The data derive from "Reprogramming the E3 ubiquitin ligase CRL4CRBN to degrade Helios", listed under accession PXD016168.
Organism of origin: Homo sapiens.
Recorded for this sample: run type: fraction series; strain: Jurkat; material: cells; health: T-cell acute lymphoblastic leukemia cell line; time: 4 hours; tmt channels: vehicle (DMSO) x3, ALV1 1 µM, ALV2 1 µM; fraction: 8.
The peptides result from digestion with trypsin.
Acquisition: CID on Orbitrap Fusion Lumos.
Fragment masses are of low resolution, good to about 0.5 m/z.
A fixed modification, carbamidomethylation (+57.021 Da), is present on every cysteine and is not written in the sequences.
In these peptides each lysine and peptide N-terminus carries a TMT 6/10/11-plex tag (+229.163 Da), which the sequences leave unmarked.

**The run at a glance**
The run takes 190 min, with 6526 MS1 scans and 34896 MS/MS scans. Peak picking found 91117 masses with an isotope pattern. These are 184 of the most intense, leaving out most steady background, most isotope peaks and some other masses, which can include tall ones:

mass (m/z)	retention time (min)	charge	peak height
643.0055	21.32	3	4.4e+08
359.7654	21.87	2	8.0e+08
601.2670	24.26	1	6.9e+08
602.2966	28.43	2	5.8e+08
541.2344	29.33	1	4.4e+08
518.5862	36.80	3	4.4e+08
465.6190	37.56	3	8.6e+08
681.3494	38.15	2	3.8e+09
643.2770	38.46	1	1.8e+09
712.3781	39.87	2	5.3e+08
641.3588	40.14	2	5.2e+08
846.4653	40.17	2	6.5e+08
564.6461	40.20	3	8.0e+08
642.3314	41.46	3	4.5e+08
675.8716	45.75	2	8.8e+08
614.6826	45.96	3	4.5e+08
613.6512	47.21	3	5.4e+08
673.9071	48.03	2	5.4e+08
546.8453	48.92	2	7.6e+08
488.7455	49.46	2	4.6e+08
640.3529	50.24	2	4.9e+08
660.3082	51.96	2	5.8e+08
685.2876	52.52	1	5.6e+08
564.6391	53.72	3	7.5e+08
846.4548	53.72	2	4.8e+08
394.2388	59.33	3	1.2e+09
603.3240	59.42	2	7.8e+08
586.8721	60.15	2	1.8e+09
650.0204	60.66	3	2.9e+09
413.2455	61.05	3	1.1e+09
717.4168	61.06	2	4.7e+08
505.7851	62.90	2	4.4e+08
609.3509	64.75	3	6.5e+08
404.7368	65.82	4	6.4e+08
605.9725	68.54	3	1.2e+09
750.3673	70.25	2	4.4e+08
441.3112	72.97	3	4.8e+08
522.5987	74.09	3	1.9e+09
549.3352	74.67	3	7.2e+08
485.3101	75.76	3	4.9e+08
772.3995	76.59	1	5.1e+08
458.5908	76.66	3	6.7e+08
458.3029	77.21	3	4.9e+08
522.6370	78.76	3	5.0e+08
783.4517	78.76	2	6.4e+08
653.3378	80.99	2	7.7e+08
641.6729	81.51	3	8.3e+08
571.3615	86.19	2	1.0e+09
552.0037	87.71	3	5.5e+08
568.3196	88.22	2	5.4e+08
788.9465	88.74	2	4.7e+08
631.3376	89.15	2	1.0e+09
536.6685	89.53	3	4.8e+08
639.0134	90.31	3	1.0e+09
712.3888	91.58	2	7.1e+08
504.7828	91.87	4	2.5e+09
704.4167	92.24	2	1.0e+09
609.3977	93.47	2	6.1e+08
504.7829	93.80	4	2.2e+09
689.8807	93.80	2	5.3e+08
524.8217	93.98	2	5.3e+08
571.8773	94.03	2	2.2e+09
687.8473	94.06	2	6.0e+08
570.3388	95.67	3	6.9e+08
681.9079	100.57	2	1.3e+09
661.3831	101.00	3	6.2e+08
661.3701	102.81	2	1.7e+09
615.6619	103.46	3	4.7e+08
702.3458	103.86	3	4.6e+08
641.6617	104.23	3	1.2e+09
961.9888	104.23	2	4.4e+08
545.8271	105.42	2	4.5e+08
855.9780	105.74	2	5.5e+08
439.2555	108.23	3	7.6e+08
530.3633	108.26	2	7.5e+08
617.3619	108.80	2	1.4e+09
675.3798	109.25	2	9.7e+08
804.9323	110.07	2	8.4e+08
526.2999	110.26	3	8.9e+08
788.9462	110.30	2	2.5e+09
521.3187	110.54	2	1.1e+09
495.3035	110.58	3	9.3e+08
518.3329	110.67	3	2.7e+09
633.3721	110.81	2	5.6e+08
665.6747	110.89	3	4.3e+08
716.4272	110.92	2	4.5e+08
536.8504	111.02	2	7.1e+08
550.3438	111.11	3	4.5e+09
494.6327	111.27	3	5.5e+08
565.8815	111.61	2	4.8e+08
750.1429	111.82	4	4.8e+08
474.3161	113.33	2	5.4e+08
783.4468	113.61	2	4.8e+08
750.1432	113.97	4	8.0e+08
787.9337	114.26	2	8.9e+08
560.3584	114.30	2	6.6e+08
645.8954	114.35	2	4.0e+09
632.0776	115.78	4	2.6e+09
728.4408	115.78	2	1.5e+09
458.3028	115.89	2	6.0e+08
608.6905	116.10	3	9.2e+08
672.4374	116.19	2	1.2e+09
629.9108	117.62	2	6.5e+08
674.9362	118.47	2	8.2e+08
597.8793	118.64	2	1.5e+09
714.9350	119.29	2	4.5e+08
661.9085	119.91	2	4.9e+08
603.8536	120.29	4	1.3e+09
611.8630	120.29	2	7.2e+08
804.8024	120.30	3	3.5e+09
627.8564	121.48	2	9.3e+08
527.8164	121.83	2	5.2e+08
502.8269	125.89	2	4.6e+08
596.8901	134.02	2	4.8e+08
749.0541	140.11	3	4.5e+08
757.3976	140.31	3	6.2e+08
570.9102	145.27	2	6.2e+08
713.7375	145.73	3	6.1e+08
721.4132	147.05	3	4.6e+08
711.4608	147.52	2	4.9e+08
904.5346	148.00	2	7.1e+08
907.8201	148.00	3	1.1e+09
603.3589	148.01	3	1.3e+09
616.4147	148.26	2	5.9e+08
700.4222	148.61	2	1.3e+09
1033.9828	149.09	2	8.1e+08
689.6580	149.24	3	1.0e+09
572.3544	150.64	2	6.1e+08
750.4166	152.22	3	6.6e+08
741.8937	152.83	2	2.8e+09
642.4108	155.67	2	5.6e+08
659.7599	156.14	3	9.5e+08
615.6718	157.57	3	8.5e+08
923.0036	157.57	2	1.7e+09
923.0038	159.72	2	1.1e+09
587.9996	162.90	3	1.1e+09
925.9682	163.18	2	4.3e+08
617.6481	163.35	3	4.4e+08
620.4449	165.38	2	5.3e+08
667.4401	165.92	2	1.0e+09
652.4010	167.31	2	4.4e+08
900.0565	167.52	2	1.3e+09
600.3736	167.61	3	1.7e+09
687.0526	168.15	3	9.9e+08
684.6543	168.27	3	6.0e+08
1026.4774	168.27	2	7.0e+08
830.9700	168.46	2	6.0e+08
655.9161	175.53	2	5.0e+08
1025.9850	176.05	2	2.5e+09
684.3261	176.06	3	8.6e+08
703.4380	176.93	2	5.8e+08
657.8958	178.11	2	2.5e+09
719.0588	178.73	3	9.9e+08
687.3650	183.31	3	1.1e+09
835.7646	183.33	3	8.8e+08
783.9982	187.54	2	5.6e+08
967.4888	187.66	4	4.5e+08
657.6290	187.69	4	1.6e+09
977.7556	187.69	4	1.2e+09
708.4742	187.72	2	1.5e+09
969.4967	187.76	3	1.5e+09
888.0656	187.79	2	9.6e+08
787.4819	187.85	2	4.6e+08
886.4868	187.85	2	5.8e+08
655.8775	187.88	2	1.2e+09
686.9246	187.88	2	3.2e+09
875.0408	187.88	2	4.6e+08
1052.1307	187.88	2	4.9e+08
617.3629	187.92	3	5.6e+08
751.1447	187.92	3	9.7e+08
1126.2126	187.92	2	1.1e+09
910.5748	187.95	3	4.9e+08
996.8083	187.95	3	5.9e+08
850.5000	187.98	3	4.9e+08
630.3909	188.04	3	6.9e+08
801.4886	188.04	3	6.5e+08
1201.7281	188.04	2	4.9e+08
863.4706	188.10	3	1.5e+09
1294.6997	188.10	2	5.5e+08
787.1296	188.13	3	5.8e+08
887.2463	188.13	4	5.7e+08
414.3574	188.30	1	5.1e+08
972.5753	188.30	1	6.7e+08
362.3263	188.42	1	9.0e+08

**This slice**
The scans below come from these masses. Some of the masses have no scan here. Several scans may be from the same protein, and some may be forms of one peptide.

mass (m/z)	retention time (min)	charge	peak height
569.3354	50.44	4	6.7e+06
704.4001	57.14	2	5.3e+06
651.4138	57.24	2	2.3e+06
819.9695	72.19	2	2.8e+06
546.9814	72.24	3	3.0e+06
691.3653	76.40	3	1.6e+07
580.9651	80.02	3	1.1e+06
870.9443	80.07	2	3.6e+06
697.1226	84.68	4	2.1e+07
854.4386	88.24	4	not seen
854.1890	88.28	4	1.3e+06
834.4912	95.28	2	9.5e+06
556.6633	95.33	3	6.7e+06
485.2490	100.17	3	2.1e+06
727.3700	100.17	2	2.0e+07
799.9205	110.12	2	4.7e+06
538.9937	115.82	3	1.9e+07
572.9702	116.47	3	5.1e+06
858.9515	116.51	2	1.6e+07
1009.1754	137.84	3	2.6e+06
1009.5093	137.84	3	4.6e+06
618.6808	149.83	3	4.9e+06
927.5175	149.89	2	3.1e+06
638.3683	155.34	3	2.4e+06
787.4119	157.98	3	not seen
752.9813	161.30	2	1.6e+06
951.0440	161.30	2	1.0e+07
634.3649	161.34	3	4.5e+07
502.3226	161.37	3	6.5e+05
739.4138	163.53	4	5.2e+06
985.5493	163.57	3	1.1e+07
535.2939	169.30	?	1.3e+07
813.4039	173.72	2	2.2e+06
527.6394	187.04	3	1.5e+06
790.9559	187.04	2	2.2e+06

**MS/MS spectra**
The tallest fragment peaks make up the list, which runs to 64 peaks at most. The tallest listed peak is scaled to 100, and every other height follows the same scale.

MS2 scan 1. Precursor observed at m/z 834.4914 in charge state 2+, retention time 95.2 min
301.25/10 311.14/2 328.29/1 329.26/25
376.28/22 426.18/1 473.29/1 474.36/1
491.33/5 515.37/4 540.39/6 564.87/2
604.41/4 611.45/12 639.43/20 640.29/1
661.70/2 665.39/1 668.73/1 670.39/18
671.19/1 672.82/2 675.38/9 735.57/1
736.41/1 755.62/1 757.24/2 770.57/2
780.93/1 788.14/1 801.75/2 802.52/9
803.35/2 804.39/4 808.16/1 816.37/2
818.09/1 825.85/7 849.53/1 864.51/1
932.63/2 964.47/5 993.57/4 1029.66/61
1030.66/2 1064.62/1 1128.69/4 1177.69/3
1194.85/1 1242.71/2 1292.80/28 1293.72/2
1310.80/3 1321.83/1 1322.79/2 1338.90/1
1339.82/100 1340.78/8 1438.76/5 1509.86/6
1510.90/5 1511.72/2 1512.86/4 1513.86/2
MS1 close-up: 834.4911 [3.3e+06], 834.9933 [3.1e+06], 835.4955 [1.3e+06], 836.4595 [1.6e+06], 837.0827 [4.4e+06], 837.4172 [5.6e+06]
Ranking:
- VPNVPQEALDK, probability 0.99
Identified fragments:
m/z 301.25: a1
m/z 329.26: b1
m/z 376.28: y1
m/z 491.33: y2
m/z 515.37: y7++
m/z 540.39: b3
m/z 564.87: y8++
m/z 604.41: y3
m/z 611.45: a4
m/z 639.43: b4
m/z 640.29: b4 M+1
m/z 670.39: y10++
m/z 675.38: y4
m/z 804.39: y5
m/z 864.51: b6
m/z 993.57: b7
m/z 1029.66: y7
m/z 1030.66: y7 M+1
m/z 1064.62: b8
m/z 1128.69: y8
m/z 1177.69: b9
m/z 1292.80: b10
m/z 1293.72: b10 M+1
m/z 1322.79: y10-NH3
m/z 1339.82: y10
m/z 1340.78: y10 M+1

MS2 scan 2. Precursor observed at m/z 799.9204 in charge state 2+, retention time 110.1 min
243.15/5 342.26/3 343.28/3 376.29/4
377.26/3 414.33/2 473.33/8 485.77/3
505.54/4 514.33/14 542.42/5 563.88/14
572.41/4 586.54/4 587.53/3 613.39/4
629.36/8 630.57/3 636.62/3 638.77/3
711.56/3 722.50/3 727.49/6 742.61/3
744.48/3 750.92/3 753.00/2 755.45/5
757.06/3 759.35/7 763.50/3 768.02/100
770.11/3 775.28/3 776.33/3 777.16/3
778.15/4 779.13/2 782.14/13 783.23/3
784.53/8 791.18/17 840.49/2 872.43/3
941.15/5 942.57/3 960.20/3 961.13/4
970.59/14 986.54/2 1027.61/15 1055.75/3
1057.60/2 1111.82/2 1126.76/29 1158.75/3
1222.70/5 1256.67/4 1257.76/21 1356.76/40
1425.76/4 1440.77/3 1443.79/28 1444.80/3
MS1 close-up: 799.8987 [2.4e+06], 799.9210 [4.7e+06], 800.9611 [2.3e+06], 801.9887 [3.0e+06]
Ranking:
- LAQANGWGVMVSH, probability 0.99
Identified fragments:
m/z 243.15: y2
m/z 342.26: y3
m/z 343.28: b1
m/z 414.33: b2
m/z 473.33: y4
m/z 514.33: a3
m/z 542.42: b3
m/z 572.41: y5
m/z 613.39: b4
m/z 629.36: y6
m/z 727.49: b5
m/z 784.53: b6
m/z 791.18: p-H2O++
m/z 872.43: y8
m/z 942.57: a7
m/z 970.59: b7
m/z 986.54: y9
m/z 1027.61: b8
m/z 1057.60: y10
m/z 1126.76: b9
m/z 1256.67: y12
m/z 1257.76: b10
m/z 1356.76: b11
m/z 1425.76: b12-H2O
m/z 1443.79: b12
m/z 1444.80: b12 M+1

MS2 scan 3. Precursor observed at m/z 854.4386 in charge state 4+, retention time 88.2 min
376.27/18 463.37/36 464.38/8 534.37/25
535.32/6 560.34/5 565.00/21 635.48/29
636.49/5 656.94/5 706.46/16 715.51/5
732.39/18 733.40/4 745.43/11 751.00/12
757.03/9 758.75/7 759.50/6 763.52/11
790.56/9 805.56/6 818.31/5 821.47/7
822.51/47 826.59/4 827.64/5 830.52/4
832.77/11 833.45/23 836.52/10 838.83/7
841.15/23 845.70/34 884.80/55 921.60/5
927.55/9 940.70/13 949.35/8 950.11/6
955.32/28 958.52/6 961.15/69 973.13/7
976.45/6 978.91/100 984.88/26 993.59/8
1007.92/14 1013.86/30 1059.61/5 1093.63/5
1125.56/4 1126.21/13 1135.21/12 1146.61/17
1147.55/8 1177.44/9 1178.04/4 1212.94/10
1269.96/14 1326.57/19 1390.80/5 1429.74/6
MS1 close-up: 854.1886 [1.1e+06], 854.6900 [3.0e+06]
Ranking:
- NVDSSPETSPSVSPMPHSSSIANLQTASK at M+1, probability 0.85
- NVDSSPETSPSVSPMPHSSSIAN[+0.9840]LQTASK, probability 0.10
Deamidation and a 13C precursor both add about 1 Da.
Identified fragments, assuming the first:
m/z 376.27: y1
m/z 463.37: y2
m/z 464.38: y2 M+1
m/z 534.37: y3
m/z 535.32: y3 M+1
m/z 635.48: y4
m/z 636.49: y4 M+1
m/z 732.39: b5
m/z 733.40: b5 M+1
m/z 745.43: y5-H2O
m/z 757.03: y20+++
m/z 763.52: y5
m/z 826.59: y14-H2O++
m/z 921.60: b16++
m/z 940.70: y16-H2O++
m/z 958.52: b7
m/z 1059.61: b8
m/z 1146.61: b9
m/z 1147.55: b9 M+1
m/z 1177.44: b21++
m/z 1178.04: y21++
m/z 1212.94: b22++
m/z 1269.96: b23++
m/z 1326.57: b24++
m/z 1429.74: b12

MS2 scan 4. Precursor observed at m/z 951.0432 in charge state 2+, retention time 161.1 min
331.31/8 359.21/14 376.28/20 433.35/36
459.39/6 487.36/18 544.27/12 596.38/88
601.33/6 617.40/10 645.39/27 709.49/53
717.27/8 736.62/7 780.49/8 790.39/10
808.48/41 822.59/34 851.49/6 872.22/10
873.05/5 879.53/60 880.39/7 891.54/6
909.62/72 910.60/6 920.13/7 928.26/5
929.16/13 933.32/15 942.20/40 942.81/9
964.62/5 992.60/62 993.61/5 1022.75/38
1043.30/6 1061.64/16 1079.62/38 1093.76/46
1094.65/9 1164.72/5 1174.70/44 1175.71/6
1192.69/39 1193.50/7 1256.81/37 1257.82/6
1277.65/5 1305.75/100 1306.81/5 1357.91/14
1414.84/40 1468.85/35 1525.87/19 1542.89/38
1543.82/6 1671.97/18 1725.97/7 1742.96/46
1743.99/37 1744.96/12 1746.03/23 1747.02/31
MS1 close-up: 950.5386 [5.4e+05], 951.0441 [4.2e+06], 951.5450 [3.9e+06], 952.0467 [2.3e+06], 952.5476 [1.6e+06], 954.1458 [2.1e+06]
Ranking:
- EQGTYALSLIYGK, probability 0.99
Identified fragments:
m/z 331.31: a1
m/z 359.21: b1
m/z 376.28: y1
m/z 433.35: y2
m/z 459.39: a2
m/z 487.36: b2
m/z 544.27: b3
m/z 596.38: y3
m/z 617.40: a4
m/z 645.39: b4
m/z 709.49: y4
m/z 780.49: a5
m/z 790.39: b5-H2O
m/z 808.48: b5
m/z 822.59: y5
m/z 851.49: a6
m/z 879.53: b6
m/z 880.39: b6 M+1
m/z 891.54: y6-H2O
m/z 909.62: y6
m/z 910.60: y6 M+1
m/z 942.20: p-H2O++
m/z 964.62: a7
m/z 992.60: b7
m/z 993.61: b7 M+1
m/z 1022.75: y7
m/z 1061.64: b8-H2O
m/z 1079.62: b8
m/z 1093.76: y8
m/z 1094.65: y8 M+1
m/z 1164.72: a9
m/z 1174.70: b9-H2O
m/z 1192.69: b9
m/z 1193.50: b9 M+1
m/z 1256.81: y9
m/z 1257.82: y9 M+1
m/z 1305.75: b10
m/z 1306.81: b10 M+1
m/z 1357.91: y10
m/z 1414.84: y11
m/z 1468.85: b11
m/z 1525.87: b12
m/z 1542.89: y12
m/z 1543.82: y12 M+1

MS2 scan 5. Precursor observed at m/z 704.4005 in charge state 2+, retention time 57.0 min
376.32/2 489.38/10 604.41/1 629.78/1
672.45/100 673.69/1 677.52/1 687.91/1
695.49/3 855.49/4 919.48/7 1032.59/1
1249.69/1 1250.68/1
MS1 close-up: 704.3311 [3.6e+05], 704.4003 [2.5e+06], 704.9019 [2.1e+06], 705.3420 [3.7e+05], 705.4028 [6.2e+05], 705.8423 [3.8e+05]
Ranking:
- GM[+15.9949]QLEDLK, probability 0.90
Identified fragments:
m/z 376.32: y1
m/z 489.38: y2
m/z 604.41: y3
m/z 695.49: p-H2O++
m/z 919.48: b6
m/z 1032.59: b7

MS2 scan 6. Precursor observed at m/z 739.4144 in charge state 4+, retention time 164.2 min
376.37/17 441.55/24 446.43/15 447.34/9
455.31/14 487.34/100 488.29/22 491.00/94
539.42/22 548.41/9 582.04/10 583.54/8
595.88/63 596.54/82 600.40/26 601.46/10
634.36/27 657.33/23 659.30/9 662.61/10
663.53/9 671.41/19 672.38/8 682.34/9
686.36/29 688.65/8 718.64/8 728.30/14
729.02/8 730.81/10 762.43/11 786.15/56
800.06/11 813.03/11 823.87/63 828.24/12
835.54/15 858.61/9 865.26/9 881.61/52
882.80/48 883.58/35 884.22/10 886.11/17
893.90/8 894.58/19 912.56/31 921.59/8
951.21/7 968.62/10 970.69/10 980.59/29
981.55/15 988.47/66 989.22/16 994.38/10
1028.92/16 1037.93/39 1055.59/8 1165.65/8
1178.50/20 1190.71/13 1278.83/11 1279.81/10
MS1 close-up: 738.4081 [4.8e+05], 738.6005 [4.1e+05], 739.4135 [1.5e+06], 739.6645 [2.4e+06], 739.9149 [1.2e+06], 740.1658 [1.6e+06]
Ranking:
- HVEVSQAPLPPAPAYLSSPLALPSQR, probability 0.99
Identified fragments:
m/z 441.55: y8++
m/z 455.31: b6++
m/z 487.34: y4
m/z 488.29: y4 M+1
m/z 491.00: b7++
m/z 539.42: b8++
m/z 595.88: b9++
m/z 600.40: y5
m/z 601.46: y5 M+1
m/z 671.41: y6
m/z 672.38: y6 M+1
m/z 786.15: y15++
m/z 881.61: y8
m/z 893.90: b15++
m/z 968.62: y9
m/z 980.59: b7
m/z 981.55: b7 M+1
m/z 988.47: y19++
m/z 994.38: b17++
m/z 1037.93: b18++
m/z 1055.59: y10
m/z 1178.50: b21++
m/z 1190.71: b9

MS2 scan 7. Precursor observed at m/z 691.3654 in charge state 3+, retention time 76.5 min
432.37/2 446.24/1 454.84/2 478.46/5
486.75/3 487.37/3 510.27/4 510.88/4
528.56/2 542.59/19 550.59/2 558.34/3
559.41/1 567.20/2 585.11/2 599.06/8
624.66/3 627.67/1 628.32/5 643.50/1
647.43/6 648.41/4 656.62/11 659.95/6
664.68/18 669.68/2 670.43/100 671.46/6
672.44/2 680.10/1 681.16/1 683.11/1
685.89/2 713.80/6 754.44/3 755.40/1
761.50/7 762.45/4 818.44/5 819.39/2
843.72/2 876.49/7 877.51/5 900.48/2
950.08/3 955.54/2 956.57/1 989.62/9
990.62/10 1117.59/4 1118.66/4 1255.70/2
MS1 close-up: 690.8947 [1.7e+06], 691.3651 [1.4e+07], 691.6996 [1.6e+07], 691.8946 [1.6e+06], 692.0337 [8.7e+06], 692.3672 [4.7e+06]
Ranking:
- EAQIM[+15.9949]HQLDNPYIVR, probability 0.99
Identified fragments:
m/z 478.46: b6++
m/z 542.59: b7++
m/z 558.34: b3
m/z 559.41: b3 M+1
m/z 599.06: b8++
m/z 647.43: y5
m/z 656.62: b9++
m/z 761.50: y6
m/z 762.45: y6 M+1
m/z 818.44: b5
m/z 819.39: b5 M+1
m/z 876.49: y7
m/z 955.54: b6
m/z 956.57: b6 M+1
m/z 989.62: y8
m/z 1117.59: y9

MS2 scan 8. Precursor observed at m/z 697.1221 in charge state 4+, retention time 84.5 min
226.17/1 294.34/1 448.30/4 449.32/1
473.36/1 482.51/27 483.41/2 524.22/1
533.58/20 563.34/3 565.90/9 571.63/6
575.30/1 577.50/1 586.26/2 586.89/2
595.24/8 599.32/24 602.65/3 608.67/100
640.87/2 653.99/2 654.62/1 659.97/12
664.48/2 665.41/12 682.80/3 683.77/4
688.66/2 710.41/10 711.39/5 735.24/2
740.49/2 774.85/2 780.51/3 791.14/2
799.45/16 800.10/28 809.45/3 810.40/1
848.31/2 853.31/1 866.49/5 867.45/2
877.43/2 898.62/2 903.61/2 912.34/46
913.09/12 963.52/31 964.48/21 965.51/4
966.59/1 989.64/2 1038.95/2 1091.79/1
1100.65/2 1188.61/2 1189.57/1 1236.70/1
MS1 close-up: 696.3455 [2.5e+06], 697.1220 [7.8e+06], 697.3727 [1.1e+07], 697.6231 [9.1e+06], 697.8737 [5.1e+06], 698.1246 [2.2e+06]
Ranking:
- KPCNRPSGLEPQPGVFDCLR, probability 0.99
Identified fragments:
m/z 448.30: y3
m/z 449.32: y3 M+1
m/z 482.51: y8++
m/z 533.58: b10+++
m/z 563.34: y4
m/z 565.90: b11+++
m/z 595.24: y10++
m/z 608.67: b12+++
m/z 710.41: y5
m/z 711.39: y5 M+1
m/z 799.45: b10++
m/z 809.45: y6
m/z 810.40: y6 M+1
m/z 848.31: b11++
m/z 866.49: y7
m/z 867.45: y7 M+1
m/z 912.34: b12++
m/z 963.52: y8
m/z 964.48: y8 M+1
m/z 1188.61: y10
m/z 1189.57: y10 M+1

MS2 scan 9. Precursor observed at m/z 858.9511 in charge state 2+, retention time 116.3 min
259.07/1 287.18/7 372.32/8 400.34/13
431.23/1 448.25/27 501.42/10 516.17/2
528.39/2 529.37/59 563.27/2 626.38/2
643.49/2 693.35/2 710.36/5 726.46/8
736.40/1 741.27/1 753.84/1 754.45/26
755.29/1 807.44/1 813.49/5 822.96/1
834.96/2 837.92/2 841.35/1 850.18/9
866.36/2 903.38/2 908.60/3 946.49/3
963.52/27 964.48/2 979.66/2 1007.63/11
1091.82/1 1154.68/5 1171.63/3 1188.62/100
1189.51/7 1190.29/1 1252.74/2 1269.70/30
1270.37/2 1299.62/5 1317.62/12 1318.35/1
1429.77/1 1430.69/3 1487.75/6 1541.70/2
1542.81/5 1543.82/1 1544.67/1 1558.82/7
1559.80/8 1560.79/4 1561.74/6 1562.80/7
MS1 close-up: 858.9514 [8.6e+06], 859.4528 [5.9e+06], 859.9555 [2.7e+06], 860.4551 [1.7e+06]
Compared with scan 8, the neutral mass is about 1068.57 Da lighter. The peaks in common include scan 8's y3, y4, y5, y8 and y10.
Ranking:
- GLEPQPGVFDCLR, probability 0.99
Identified fragments:
m/z 287.18: b1
m/z 372.32: a2
m/z 400.34: b2
m/z 448.25: y3
m/z 501.42: a3
m/z 529.37: b3
m/z 563.27: y4
m/z 626.38: b4
m/z 710.36: y5
m/z 726.46: a5
m/z 754.45: b5
m/z 755.29: b5 M+1
m/z 850.18: p-H2O++
m/z 908.60: b7
m/z 946.49: y8-NH3
m/z 963.52: y8
m/z 964.48: y8 M+1
m/z 979.66: a8
m/z 1007.63: b8
m/z 1154.68: b9
m/z 1171.63: y10-NH3
m/z 1188.62: y10
m/z 1189.51: y10 M+1
m/z 1269.70: b10
m/z 1299.62: y11-H2O
m/z 1317.62: y11
m/z 1429.77: b11
m/z 1430.69: y12
m/z 1542.81: b12
m/z 1543.82: b12 M+1

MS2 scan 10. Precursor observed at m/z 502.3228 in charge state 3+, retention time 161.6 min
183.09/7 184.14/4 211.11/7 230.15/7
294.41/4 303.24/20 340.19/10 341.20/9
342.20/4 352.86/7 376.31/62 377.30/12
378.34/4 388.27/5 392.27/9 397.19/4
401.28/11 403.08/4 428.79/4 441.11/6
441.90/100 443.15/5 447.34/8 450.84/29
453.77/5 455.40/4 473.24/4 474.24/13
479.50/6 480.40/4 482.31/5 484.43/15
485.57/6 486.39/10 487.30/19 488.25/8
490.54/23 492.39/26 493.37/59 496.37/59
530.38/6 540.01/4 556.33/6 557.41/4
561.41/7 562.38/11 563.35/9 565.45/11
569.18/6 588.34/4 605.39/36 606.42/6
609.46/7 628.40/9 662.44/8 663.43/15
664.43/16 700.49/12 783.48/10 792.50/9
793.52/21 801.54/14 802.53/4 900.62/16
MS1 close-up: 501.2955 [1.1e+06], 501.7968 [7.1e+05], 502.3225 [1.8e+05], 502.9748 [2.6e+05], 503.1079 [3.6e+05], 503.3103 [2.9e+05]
Ranking:
- LMILTVTQK, probability 0.99
Identified fragments:
m/z 303.24: y3++
m/z 352.86: y4++
m/z 376.31: y1
m/z 377.30: y1 M+1
m/z 392.27: b5-H2O++
m/z 401.28: b5++
m/z 441.90: b6-H2O++
m/z 450.84: b6++ or y6-H2O++
m/z 474.24: b2
m/z 486.39: y2-H2O
m/z 487.30: y2-NH3
m/z 488.25: y2-NH3 M+1
m/z 492.39: b7-H2O++
m/z 496.37: p-H2O+++
m/z 565.45: b8++
m/z 588.34: y3-NH3
m/z 605.39: y3
m/z 606.42: y3 M+1
m/z 700.49: b4
m/z 783.48: b5-H2O
m/z 801.54: b5
m/z 802.53: b5 M+1
m/z 900.62: b6

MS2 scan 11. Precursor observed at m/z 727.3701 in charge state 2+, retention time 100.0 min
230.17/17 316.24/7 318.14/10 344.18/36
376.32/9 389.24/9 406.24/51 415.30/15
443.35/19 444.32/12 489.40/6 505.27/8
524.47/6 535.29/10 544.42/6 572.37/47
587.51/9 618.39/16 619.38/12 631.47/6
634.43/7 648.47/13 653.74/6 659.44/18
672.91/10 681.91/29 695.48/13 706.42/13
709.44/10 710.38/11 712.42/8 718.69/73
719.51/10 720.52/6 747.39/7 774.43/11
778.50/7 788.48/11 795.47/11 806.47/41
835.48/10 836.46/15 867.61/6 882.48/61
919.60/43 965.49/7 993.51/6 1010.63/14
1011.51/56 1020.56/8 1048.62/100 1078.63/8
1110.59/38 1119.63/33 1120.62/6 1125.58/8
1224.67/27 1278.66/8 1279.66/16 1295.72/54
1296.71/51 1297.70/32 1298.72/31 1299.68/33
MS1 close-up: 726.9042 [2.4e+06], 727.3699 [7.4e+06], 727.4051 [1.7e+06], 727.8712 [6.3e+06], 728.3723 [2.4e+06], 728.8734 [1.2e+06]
Ranking:
- NVESFLEACR, probability 0.99
Identified fragments:
m/z 316.24: a1
m/z 318.14: y2-NH3
m/z 344.18: b1
m/z 389.24: y3-NH3 or y6-H2O++
m/z 406.24: y3
m/z 415.30: a2
m/z 443.35: b2
m/z 535.29: y4
m/z 544.42: a3
m/z 572.37: b3
m/z 648.47: y5
m/z 659.44: b4
m/z 718.69: p-H2O++
m/z 788.48: b5-H2O
m/z 795.47: y6
m/z 806.47: b5
m/z 882.48: y7
m/z 919.60: b6
m/z 993.51: y8-H2O
m/z 1011.51: y8
m/z 1020.56: a7
m/z 1048.62: b7
m/z 1110.59: y9
m/z 1119.63: b8
m/z 1120.62: b8 M+1
m/z 1279.66: b9

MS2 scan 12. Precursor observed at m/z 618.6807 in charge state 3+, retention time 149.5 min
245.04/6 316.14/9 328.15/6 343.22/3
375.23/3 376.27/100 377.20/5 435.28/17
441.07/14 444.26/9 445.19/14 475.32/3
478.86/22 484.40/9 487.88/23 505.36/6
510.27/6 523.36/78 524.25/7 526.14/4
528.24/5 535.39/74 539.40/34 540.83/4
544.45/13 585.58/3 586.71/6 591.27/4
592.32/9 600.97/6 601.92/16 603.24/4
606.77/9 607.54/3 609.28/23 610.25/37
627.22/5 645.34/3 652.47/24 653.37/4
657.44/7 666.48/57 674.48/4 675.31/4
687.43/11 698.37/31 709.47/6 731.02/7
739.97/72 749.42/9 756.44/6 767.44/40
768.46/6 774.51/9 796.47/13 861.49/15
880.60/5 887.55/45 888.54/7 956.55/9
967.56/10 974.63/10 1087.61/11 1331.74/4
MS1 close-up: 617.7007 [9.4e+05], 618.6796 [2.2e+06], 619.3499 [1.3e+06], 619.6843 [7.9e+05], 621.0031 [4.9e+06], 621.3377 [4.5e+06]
Ranking:
- LSAGESISLDEFK, probability 0.99
Identified fragments:
m/z 343.22: b1
m/z 376.27: y1
m/z 377.20: y1 M+1
m/z 435.28: b7-H2O++
m/z 441.07: y5++
m/z 444.26: b7++
m/z 475.32: y6-H2O++
m/z 478.86: b8-H2O++
m/z 484.40: y6++
m/z 487.88: b8++
m/z 505.36: y2-H2O
m/z 523.36: y2
m/z 524.25: y2 M+1
m/z 535.39: b9-H2O++
m/z 540.83: y7++
m/z 544.45: b9++
m/z 601.92: b10++
m/z 652.47: y3
m/z 653.37: y3 M+1
m/z 657.44: b11-H2O++
m/z 666.48: b11++
m/z 687.43: b5
m/z 731.02: b12-H2O++
m/z 739.97: b12++
m/z 749.42: y4-H2O
m/z 767.44: y4
m/z 768.46: y4 M+1
m/z 774.51: b6
m/z 880.60: y5
m/z 887.55: b7
m/z 888.54: b7 M+1
m/z 956.55: b8-H2O
m/z 967.56: y6
m/z 974.63: b8
m/z 1087.61: b9
m/z 1331.74: b11

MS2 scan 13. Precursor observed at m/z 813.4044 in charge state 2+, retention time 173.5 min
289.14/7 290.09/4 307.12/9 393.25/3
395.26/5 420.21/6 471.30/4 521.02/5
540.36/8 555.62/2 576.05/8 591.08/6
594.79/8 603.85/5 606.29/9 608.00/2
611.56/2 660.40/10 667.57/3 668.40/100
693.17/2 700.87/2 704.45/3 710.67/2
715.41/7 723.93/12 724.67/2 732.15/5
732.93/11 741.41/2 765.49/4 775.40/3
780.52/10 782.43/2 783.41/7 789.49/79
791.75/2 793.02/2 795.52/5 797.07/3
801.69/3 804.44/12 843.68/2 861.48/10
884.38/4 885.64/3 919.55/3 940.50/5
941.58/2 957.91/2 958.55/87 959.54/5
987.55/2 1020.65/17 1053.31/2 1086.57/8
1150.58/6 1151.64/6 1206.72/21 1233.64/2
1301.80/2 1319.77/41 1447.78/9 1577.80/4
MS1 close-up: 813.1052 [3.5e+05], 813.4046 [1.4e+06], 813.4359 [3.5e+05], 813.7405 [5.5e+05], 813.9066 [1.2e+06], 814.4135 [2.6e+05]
Ranking:
- YFQPPGTWIQC, probability 0.99
Identified fragments:
m/z 289.14: y2-H2O
m/z 307.12: y2
m/z 393.25: b1
m/z 420.21: y3
m/z 540.36: b2
m/z 606.29: y4
m/z 668.40: b3
m/z 765.49: b4
m/z 804.44: p-H2O++
m/z 861.48: y7
m/z 919.55: b6
m/z 940.50: y8-H2O
m/z 941.58: y8-H2O M+1
m/z 958.55: y8
m/z 959.54: y8 M+1
m/z 1020.65: b7
m/z 1086.57: y9
m/z 1206.72: b8
m/z 1233.64: y10
m/z 1301.80: b9-H2O
m/z 1319.77: b9
m/z 1447.78: b10

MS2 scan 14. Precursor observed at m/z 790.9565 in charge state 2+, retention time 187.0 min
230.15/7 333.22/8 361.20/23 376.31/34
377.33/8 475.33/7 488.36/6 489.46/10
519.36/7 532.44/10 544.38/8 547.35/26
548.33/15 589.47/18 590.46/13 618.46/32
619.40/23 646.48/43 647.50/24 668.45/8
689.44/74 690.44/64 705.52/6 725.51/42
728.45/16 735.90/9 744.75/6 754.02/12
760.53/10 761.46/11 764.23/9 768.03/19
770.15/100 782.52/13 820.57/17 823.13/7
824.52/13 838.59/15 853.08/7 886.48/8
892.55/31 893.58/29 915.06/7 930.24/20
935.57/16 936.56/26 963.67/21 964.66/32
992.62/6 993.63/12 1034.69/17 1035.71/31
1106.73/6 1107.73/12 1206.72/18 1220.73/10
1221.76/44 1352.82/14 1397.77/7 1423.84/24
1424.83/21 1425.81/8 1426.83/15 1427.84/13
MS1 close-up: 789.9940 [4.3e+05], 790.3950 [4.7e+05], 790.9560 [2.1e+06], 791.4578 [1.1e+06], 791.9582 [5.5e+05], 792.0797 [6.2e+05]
Ranking:
- MWAAVFGGGVK, probability 0.99
Identified fragments:
m/z 333.22: a1
m/z 361.20: b1
m/z 376.31: y1
m/z 377.33: y1 M+1
m/z 475.33: y2
m/z 519.36: a2
m/z 532.44: y3
m/z 547.35: b2
m/z 589.47: y4
m/z 618.46: b3
m/z 646.48: y5
m/z 689.44: b4
m/z 760.53: a5
m/z 892.55: y7
m/z 935.57: b6
m/z 963.67: y8
m/z 992.62: b7
m/z 1034.69: y9
m/z 1106.73: b9
m/z 1220.73: y10

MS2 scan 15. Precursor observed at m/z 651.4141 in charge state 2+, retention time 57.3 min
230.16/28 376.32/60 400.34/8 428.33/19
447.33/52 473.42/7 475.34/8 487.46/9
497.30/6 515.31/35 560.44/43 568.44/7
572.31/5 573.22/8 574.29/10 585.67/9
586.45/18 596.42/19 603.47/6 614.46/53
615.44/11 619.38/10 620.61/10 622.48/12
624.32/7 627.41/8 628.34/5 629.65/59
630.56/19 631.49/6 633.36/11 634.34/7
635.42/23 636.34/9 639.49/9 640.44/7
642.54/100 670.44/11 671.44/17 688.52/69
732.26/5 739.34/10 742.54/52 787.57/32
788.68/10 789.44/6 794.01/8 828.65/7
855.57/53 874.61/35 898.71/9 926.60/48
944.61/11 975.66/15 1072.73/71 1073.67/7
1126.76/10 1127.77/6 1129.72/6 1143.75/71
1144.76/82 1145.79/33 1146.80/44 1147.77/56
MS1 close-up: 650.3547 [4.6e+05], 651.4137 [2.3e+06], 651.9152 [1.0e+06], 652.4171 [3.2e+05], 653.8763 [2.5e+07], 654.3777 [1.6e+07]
Ranking:
- PTSVQLAK, probability 0.99
Identified fragments:
m/z 376.32: y1
m/z 400.34: a2
m/z 428.33: b2
m/z 447.33: y2
m/z 487.46: a3
m/z 497.30: b3-H2O
m/z 515.31: b3
m/z 560.44: y3
m/z 586.45: a4
m/z 596.42: b4-H2O
m/z 614.46: b4
m/z 615.44: b4 M+1
m/z 642.54: p-H2O++
m/z 671.44: y4-NH3
m/z 688.52: y4
m/z 742.54: b5
m/z 787.57: y5
m/z 788.68: y5 M+1
m/z 855.57: b6
m/z 874.61: y6
m/z 926.60: b7
m/z 975.66: y7

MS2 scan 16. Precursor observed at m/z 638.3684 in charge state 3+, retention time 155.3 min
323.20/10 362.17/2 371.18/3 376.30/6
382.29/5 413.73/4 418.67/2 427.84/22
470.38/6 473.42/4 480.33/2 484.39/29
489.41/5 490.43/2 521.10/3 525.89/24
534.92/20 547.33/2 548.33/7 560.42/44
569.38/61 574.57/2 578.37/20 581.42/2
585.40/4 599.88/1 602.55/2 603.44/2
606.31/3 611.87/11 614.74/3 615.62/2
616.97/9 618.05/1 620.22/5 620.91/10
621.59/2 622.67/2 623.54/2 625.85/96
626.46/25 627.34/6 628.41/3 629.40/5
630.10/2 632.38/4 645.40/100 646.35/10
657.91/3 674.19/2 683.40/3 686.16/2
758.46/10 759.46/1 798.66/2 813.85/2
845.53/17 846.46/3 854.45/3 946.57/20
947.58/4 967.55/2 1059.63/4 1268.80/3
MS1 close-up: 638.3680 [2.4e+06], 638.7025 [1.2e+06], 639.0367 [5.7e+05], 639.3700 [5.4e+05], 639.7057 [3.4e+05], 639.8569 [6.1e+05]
Ranking:
- LHTCLLTSLPPLYR, probability 0.99
Identified fragments:
m/z 323.20: y5++
m/z 371.18: b4++
m/z 427.84: b5++
m/z 480.33: b2
m/z 484.39: b6++
m/z 525.89: b7-H2O++
m/z 534.92: b7++
m/z 548.33: y4
m/z 569.38: b8-H2O++
m/z 581.42: b3
m/z 625.85: b9-H2O++
m/z 645.40: y5
m/z 646.35: y5 M+1
m/z 657.91: y11-H2O++
m/z 683.40: b10++
m/z 758.46: y6
m/z 759.46: y6 M+1
m/z 845.53: y7
m/z 846.46: y7 M+1
m/z 854.45: b5
m/z 946.57: y8
m/z 947.58: y8 M+1
m/z 967.55: b6
m/z 1059.63: y9
m/z 1268.80: b9

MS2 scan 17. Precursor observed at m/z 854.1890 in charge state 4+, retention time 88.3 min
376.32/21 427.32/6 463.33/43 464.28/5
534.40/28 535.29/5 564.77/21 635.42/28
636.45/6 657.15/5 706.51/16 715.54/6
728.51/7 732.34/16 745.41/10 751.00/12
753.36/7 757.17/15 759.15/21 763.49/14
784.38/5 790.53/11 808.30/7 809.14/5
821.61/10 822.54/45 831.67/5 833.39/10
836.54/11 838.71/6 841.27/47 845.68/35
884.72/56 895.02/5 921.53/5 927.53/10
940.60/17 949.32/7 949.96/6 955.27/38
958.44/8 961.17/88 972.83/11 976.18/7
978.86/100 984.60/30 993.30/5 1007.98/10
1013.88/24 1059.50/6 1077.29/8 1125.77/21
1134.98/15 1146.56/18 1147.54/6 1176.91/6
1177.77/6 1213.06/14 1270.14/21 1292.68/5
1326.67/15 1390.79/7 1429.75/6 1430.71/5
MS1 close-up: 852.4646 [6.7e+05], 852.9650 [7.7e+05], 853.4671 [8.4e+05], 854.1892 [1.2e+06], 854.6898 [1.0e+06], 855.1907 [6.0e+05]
Ranking:
- NVDSSPETSPSVSPMPHSSSIANLQTASK, probability 0.99
Identified fragments:
m/z 376.32: y1
m/z 463.33: y2
m/z 464.28: y2 M+1
m/z 534.40: y3
m/z 535.29: y3 M+1
m/z 635.42: y4
m/z 636.45: y4 M+1
m/z 732.34: b5
m/z 745.41: y5-H2O
m/z 763.49: y5
m/z 921.53: b16++
m/z 940.60: y16-H2O++ or b7-H2O
m/z 958.44: b7
m/z 993.30: y17++
m/z 1059.50: b8
m/z 1125.77: y20-H2O++
m/z 1134.98: y20++
m/z 1146.56: b9
m/z 1147.54: b9 M+1
m/z 1213.06: b22++
m/z 1429.75: b12
m/z 1430.71: b12 M+1

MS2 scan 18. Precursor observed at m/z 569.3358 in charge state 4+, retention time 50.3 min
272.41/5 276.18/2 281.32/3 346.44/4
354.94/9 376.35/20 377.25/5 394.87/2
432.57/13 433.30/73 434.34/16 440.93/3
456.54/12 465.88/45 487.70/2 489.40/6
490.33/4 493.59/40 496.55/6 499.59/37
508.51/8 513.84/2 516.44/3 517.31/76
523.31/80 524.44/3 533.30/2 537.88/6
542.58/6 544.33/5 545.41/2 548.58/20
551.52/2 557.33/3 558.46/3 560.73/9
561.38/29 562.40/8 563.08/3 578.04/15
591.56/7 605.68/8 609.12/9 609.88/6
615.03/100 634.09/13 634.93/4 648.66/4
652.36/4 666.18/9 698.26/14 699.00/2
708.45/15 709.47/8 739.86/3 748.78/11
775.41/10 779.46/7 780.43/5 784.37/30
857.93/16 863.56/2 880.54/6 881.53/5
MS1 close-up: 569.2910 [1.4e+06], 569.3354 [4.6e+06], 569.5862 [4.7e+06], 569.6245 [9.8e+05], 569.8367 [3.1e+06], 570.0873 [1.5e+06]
Ranking:
- KSEQLHNVTAFQGK, probability 0.99
Identified fragments:
m/z 354.94: y4++
m/z 376.35: y1
m/z 377.25: y1 M+1
m/z 433.30: y2
m/z 434.34: y2 M+1
m/z 465.88: b8+++
m/z 499.59: b9+++
m/z 523.31: b10+++ or b5++
m/z 561.38: y3
m/z 562.40: y3 M+1
m/z 615.03: b12+++
m/z 634.09: b13+++
m/z 698.26: b8++
m/z 708.45: y4
m/z 709.47: y4 M+1
m/z 748.78: b9++
m/z 779.46: y5
m/z 784.37: b10++
m/z 857.93: b11++
m/z 880.54: y6

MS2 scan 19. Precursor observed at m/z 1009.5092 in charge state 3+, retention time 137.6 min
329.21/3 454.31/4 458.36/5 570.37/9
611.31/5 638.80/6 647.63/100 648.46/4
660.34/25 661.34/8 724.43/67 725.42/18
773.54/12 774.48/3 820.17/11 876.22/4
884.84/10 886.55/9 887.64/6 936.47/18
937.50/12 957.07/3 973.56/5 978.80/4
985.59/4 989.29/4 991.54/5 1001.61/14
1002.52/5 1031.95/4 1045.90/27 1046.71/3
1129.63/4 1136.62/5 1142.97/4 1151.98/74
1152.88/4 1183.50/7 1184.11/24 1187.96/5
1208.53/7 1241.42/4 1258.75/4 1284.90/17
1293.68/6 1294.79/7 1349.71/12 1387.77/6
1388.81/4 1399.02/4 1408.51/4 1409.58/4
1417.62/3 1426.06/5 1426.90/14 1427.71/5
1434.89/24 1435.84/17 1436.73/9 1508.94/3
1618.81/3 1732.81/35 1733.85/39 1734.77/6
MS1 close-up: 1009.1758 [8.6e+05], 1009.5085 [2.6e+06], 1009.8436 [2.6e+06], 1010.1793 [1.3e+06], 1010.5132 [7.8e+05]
Ranking:
- VESDLLDQEEMVDKPDIGSYER at M+1, probability 0.99
Identified fragments:
m/z 329.21: b1
m/z 458.36: b2
m/z 611.31: y5
m/z 647.63: y9++
m/z 660.34: b4
m/z 661.34: b4 M+1
m/z 724.43: y6
m/z 725.42: y6 M+1
m/z 773.54: b5
m/z 774.48: b5 M+1
m/z 820.17: y12++
m/z 884.84: y13++
m/z 886.55: b6
m/z 887.64: b6 M+1
m/z 936.47: y8
m/z 937.50: y8 M+1
m/z 973.56: a7
m/z 1001.61: b7
m/z 1002.52: b7 M+1
m/z 1045.90: b14++
m/z 1129.63: b8
m/z 1151.98: b16++
m/z 1241.42: y19++
m/z 1258.75: b9
m/z 1284.90: y20++
m/z 1293.68: y9
m/z 1387.77: b10
m/z 1388.81: b10 M+1
m/z 1732.81: b13
m/z 1733.85: b13 M+1

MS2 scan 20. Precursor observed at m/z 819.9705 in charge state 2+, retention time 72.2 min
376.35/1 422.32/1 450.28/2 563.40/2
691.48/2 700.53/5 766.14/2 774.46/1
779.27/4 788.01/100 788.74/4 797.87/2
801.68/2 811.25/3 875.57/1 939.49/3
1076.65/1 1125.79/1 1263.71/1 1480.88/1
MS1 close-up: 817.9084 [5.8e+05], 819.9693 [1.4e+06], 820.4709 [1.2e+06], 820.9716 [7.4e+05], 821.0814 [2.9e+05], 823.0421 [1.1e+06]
Ranking:
- GYIQM[+15.9949]TPLNK, probability 0.90
Identified fragments:
m/z 376.35: y1
m/z 422.32: a2
m/z 450.28: b2
m/z 563.40: b3
m/z 691.48: b4
m/z 700.53: y4
m/z 801.68: y5
m/z 811.25: p-H2O++
m/z 939.49: b6
m/z 1076.65: y7
m/z 1263.71: b9

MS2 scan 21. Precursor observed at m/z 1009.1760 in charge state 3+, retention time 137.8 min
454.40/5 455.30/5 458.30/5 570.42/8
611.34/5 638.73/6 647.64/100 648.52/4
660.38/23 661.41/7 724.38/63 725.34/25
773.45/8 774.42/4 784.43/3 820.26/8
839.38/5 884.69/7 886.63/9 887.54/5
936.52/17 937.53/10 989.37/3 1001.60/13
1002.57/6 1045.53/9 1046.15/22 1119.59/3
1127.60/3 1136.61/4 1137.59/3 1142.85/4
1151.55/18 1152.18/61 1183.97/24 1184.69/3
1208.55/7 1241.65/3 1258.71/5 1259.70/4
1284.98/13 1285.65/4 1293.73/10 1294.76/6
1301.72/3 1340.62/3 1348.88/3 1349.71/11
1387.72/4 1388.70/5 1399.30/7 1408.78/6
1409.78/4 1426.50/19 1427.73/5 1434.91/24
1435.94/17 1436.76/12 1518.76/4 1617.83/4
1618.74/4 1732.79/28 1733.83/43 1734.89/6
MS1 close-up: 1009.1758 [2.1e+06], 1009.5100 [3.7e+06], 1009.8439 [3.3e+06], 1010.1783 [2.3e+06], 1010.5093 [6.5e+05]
Ranking:
- VESDLLDQEEMVDKPDIGSYER, probability 0.99
Identified fragments:
m/z 458.30: b2
m/z 611.34: y5
m/z 647.64: y9++
m/z 660.38: b4
m/z 661.41: b4 M+1
m/z 724.38: y6
m/z 725.34: y6 M+1
m/z 773.45: b5
m/z 774.42: b5 M+1
m/z 820.26: y12++
m/z 839.38: y7
m/z 884.69: y13++
m/z 886.63: b6
m/z 887.54: b6 M+1
m/z 936.52: y8
m/z 937.53: y8 M+1
m/z 1001.60: b7
m/z 1002.57: b7 M+1
m/z 1045.53: b14++
m/z 1151.55: b16++
m/z 1183.97: y18++
m/z 1258.71: b9
m/z 1259.70: b9 M+1
m/z 1284.98: y20++
m/z 1293.73: y9
m/z 1294.76: y9 M+1
m/z 1387.72: b10
m/z 1388.70: b10 M+1
m/z 1408.78: y10
m/z 1409.78: y10 M+1
m/z 1426.50: b21++
m/z 1518.76: b11
m/z 1617.83: b12
m/z 1618.74: b12 M+1
m/z 1732.79: b13

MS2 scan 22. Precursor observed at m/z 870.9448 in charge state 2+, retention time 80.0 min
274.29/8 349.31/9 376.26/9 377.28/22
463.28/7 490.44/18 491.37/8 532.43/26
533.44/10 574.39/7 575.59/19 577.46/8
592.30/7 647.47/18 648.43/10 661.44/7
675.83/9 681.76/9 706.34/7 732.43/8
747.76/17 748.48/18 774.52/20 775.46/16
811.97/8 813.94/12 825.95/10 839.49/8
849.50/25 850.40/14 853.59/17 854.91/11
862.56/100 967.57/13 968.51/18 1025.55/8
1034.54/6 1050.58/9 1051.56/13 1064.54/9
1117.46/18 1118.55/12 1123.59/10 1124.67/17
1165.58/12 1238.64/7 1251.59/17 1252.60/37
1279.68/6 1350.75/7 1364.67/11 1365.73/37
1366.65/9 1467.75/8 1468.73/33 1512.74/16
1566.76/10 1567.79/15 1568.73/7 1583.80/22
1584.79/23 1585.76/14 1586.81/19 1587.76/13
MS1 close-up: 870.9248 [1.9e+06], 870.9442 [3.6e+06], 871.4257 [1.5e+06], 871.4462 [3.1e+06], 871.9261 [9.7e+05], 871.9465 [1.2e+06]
Ranking:
- FLSTCEGVNTEVR, probability 0.99
Identified fragments:
m/z 274.29: y2
m/z 349.31: a1
m/z 377.28: b1
m/z 490.44: b2
m/z 491.37: b2 M+1
m/z 532.43: y9++
m/z 577.46: b3
m/z 661.44: b4-NH3
m/z 774.52: y7
m/z 967.57: b6
m/z 1123.59: b8
m/z 1251.59: y11
m/z 1364.67: y12
m/z 1467.75: b11
m/z 1566.76: b12

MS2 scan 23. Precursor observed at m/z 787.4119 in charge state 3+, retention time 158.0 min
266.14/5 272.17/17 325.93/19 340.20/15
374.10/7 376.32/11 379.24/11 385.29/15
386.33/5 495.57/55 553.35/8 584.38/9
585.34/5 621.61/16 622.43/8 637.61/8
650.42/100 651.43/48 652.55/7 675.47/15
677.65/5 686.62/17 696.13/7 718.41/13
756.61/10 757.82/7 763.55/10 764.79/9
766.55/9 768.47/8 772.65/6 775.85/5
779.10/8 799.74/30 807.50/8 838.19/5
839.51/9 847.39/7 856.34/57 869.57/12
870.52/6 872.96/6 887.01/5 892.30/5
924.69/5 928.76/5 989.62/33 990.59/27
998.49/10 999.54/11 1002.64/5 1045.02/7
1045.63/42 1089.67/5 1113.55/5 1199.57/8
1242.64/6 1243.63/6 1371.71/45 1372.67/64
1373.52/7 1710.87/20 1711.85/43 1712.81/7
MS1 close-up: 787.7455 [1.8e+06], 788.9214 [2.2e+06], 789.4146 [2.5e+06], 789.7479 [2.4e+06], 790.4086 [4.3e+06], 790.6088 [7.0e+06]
Ranking:
- GPSIGDIEDEEPELPPAIPR, probability 0.99
Identified fragments:
m/z 272.17: y2
m/z 325.93: y6++
m/z 385.29: y3
m/z 386.33: y3 M+1
m/z 495.57: y9++
m/z 553.35: y5
m/z 584.38: b4
m/z 585.34: b4 M+1
m/z 621.61: b10++
m/z 650.42: y6
m/z 651.43: y6 M+1
m/z 686.62: b11++
m/z 756.61: b6
m/z 763.55: y7
m/z 799.74: b13++
m/z 856.34: b14++
m/z 869.57: b7
m/z 870.52: b7 M+1
m/z 989.62: y9
m/z 998.49: b8
m/z 1045.02: b18++
m/z 1113.55: b9
m/z 1242.64: b10
m/z 1243.63: b10 M+1
m/z 1371.71: b11
m/z 1710.87: b14

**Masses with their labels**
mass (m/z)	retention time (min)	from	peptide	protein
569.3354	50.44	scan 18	KSEQLHNVTAFQGK	VCPIP1
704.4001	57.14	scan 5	GM[+15.9949]QLEDLK	IKBKG
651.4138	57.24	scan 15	PTSVQLAK	VWA8
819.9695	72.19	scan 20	GYIQM[+15.9949]TPLNK	ABCC1
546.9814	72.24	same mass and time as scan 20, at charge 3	GYIQM[+15.9949]TPLNK	ABCC1
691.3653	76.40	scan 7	EAQIM[+15.9949]HQLDNPYIVR	ZAP70
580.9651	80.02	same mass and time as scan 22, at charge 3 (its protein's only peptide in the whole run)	FLSTCEGVNTEVR	HES1 (rests on one peptide)
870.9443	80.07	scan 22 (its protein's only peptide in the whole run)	FLSTCEGVNTEVR	HES1 (rests on one peptide)
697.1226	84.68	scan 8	KPCNRPSGLEPQPGVFDCLR	ZAP70
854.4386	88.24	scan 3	NVDSSPETSPSVSPMPHSSSIANLQTASK at M+1	DMXL2
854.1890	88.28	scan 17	NVDSSPETSPSVSPMPHSSSIANLQTASK	DMXL2
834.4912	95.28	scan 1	VPNVPQEALDK	VWA8
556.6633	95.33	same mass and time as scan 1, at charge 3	VPNVPQEALDK	VWA8
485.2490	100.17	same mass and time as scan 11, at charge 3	NVESFLEACR	LRCH4
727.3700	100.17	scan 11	NVESFLEACR	LRCH4
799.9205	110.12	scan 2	LAQANGWGVMVSH	ENO1
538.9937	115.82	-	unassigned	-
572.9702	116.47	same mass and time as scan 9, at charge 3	GLEPQPGVFDCLR	ZAP70
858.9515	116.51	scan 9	GLEPQPGVFDCLR	ZAP70
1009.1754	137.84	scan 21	VESDLLDQEEMVDKPDIGSYER	DMXL2
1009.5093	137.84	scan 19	VESDLLDQEEMVDKPDIGSYER at M+1	DMXL2
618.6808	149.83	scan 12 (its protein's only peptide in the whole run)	LSAGESISLDEFK	MICU2 (rests on one peptide)
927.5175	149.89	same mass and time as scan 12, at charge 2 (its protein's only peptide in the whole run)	LSAGESISLDEFK	MICU2 (rests on one peptide)
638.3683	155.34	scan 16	LHTCLLTSLPPLYR	DMXL2
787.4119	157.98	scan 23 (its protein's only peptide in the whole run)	GPSIGDIEDEEPELPPAIPR	MAP4K1 (rests on one peptide)
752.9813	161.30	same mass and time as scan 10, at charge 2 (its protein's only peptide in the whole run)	LMILTVTQK	MMADHC (rests on one peptide)
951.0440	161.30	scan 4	EQGTYALSLIYGK	ZAP70
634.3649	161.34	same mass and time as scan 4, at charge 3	EQGTYALSLIYGK	ZAP70
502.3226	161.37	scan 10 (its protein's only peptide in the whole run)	LMILTVTQK	MMADHC (rests on one peptide)
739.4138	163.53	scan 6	HVEVSQAPLPPAPAYLSSPLALPSQR	IKBKG
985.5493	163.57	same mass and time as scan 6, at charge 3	HVEVSQAPLPPAPAYLSSPLALPSQR	IKBKG
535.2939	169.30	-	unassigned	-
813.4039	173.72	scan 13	YFQPPGTWIQC	NMD3
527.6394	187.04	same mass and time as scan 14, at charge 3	MWAAVFGGGVK	DMXL2
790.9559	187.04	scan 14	MWAAVFGGGVK	DMXL2

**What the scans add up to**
- Scans 1 and 15: 2 peptides of von Willebrand factor A domain-containing protein 8 (VWA8, A3KMH1). These scans cover residues 624-634 and 1031-1038 of its 1905 residues.
- Scans 3, 14, 16, 17, 19 and 21: 4 peptides of DmX-like protein 2 (DMXL2, Q8TDJ6). These scans cover residues 941-969, 1575-1588, 2105-2126 and 2380-2390 of its 3036 residues.
- Scans 4, 7, 8 and 9: 4 peptides of Tyrosine-protein kinase ZAP-70 (ZAP70, P43403). These scans cover residues 100-119, 194-206 and 386-400 of its 619 residues.
- Scans 5 and 6: 2 peptides of NF-kappa-B essential modulator (IKBKG, Q9Y6K9). These scans cover residues 257-264 and 360-385 of its 419 residues.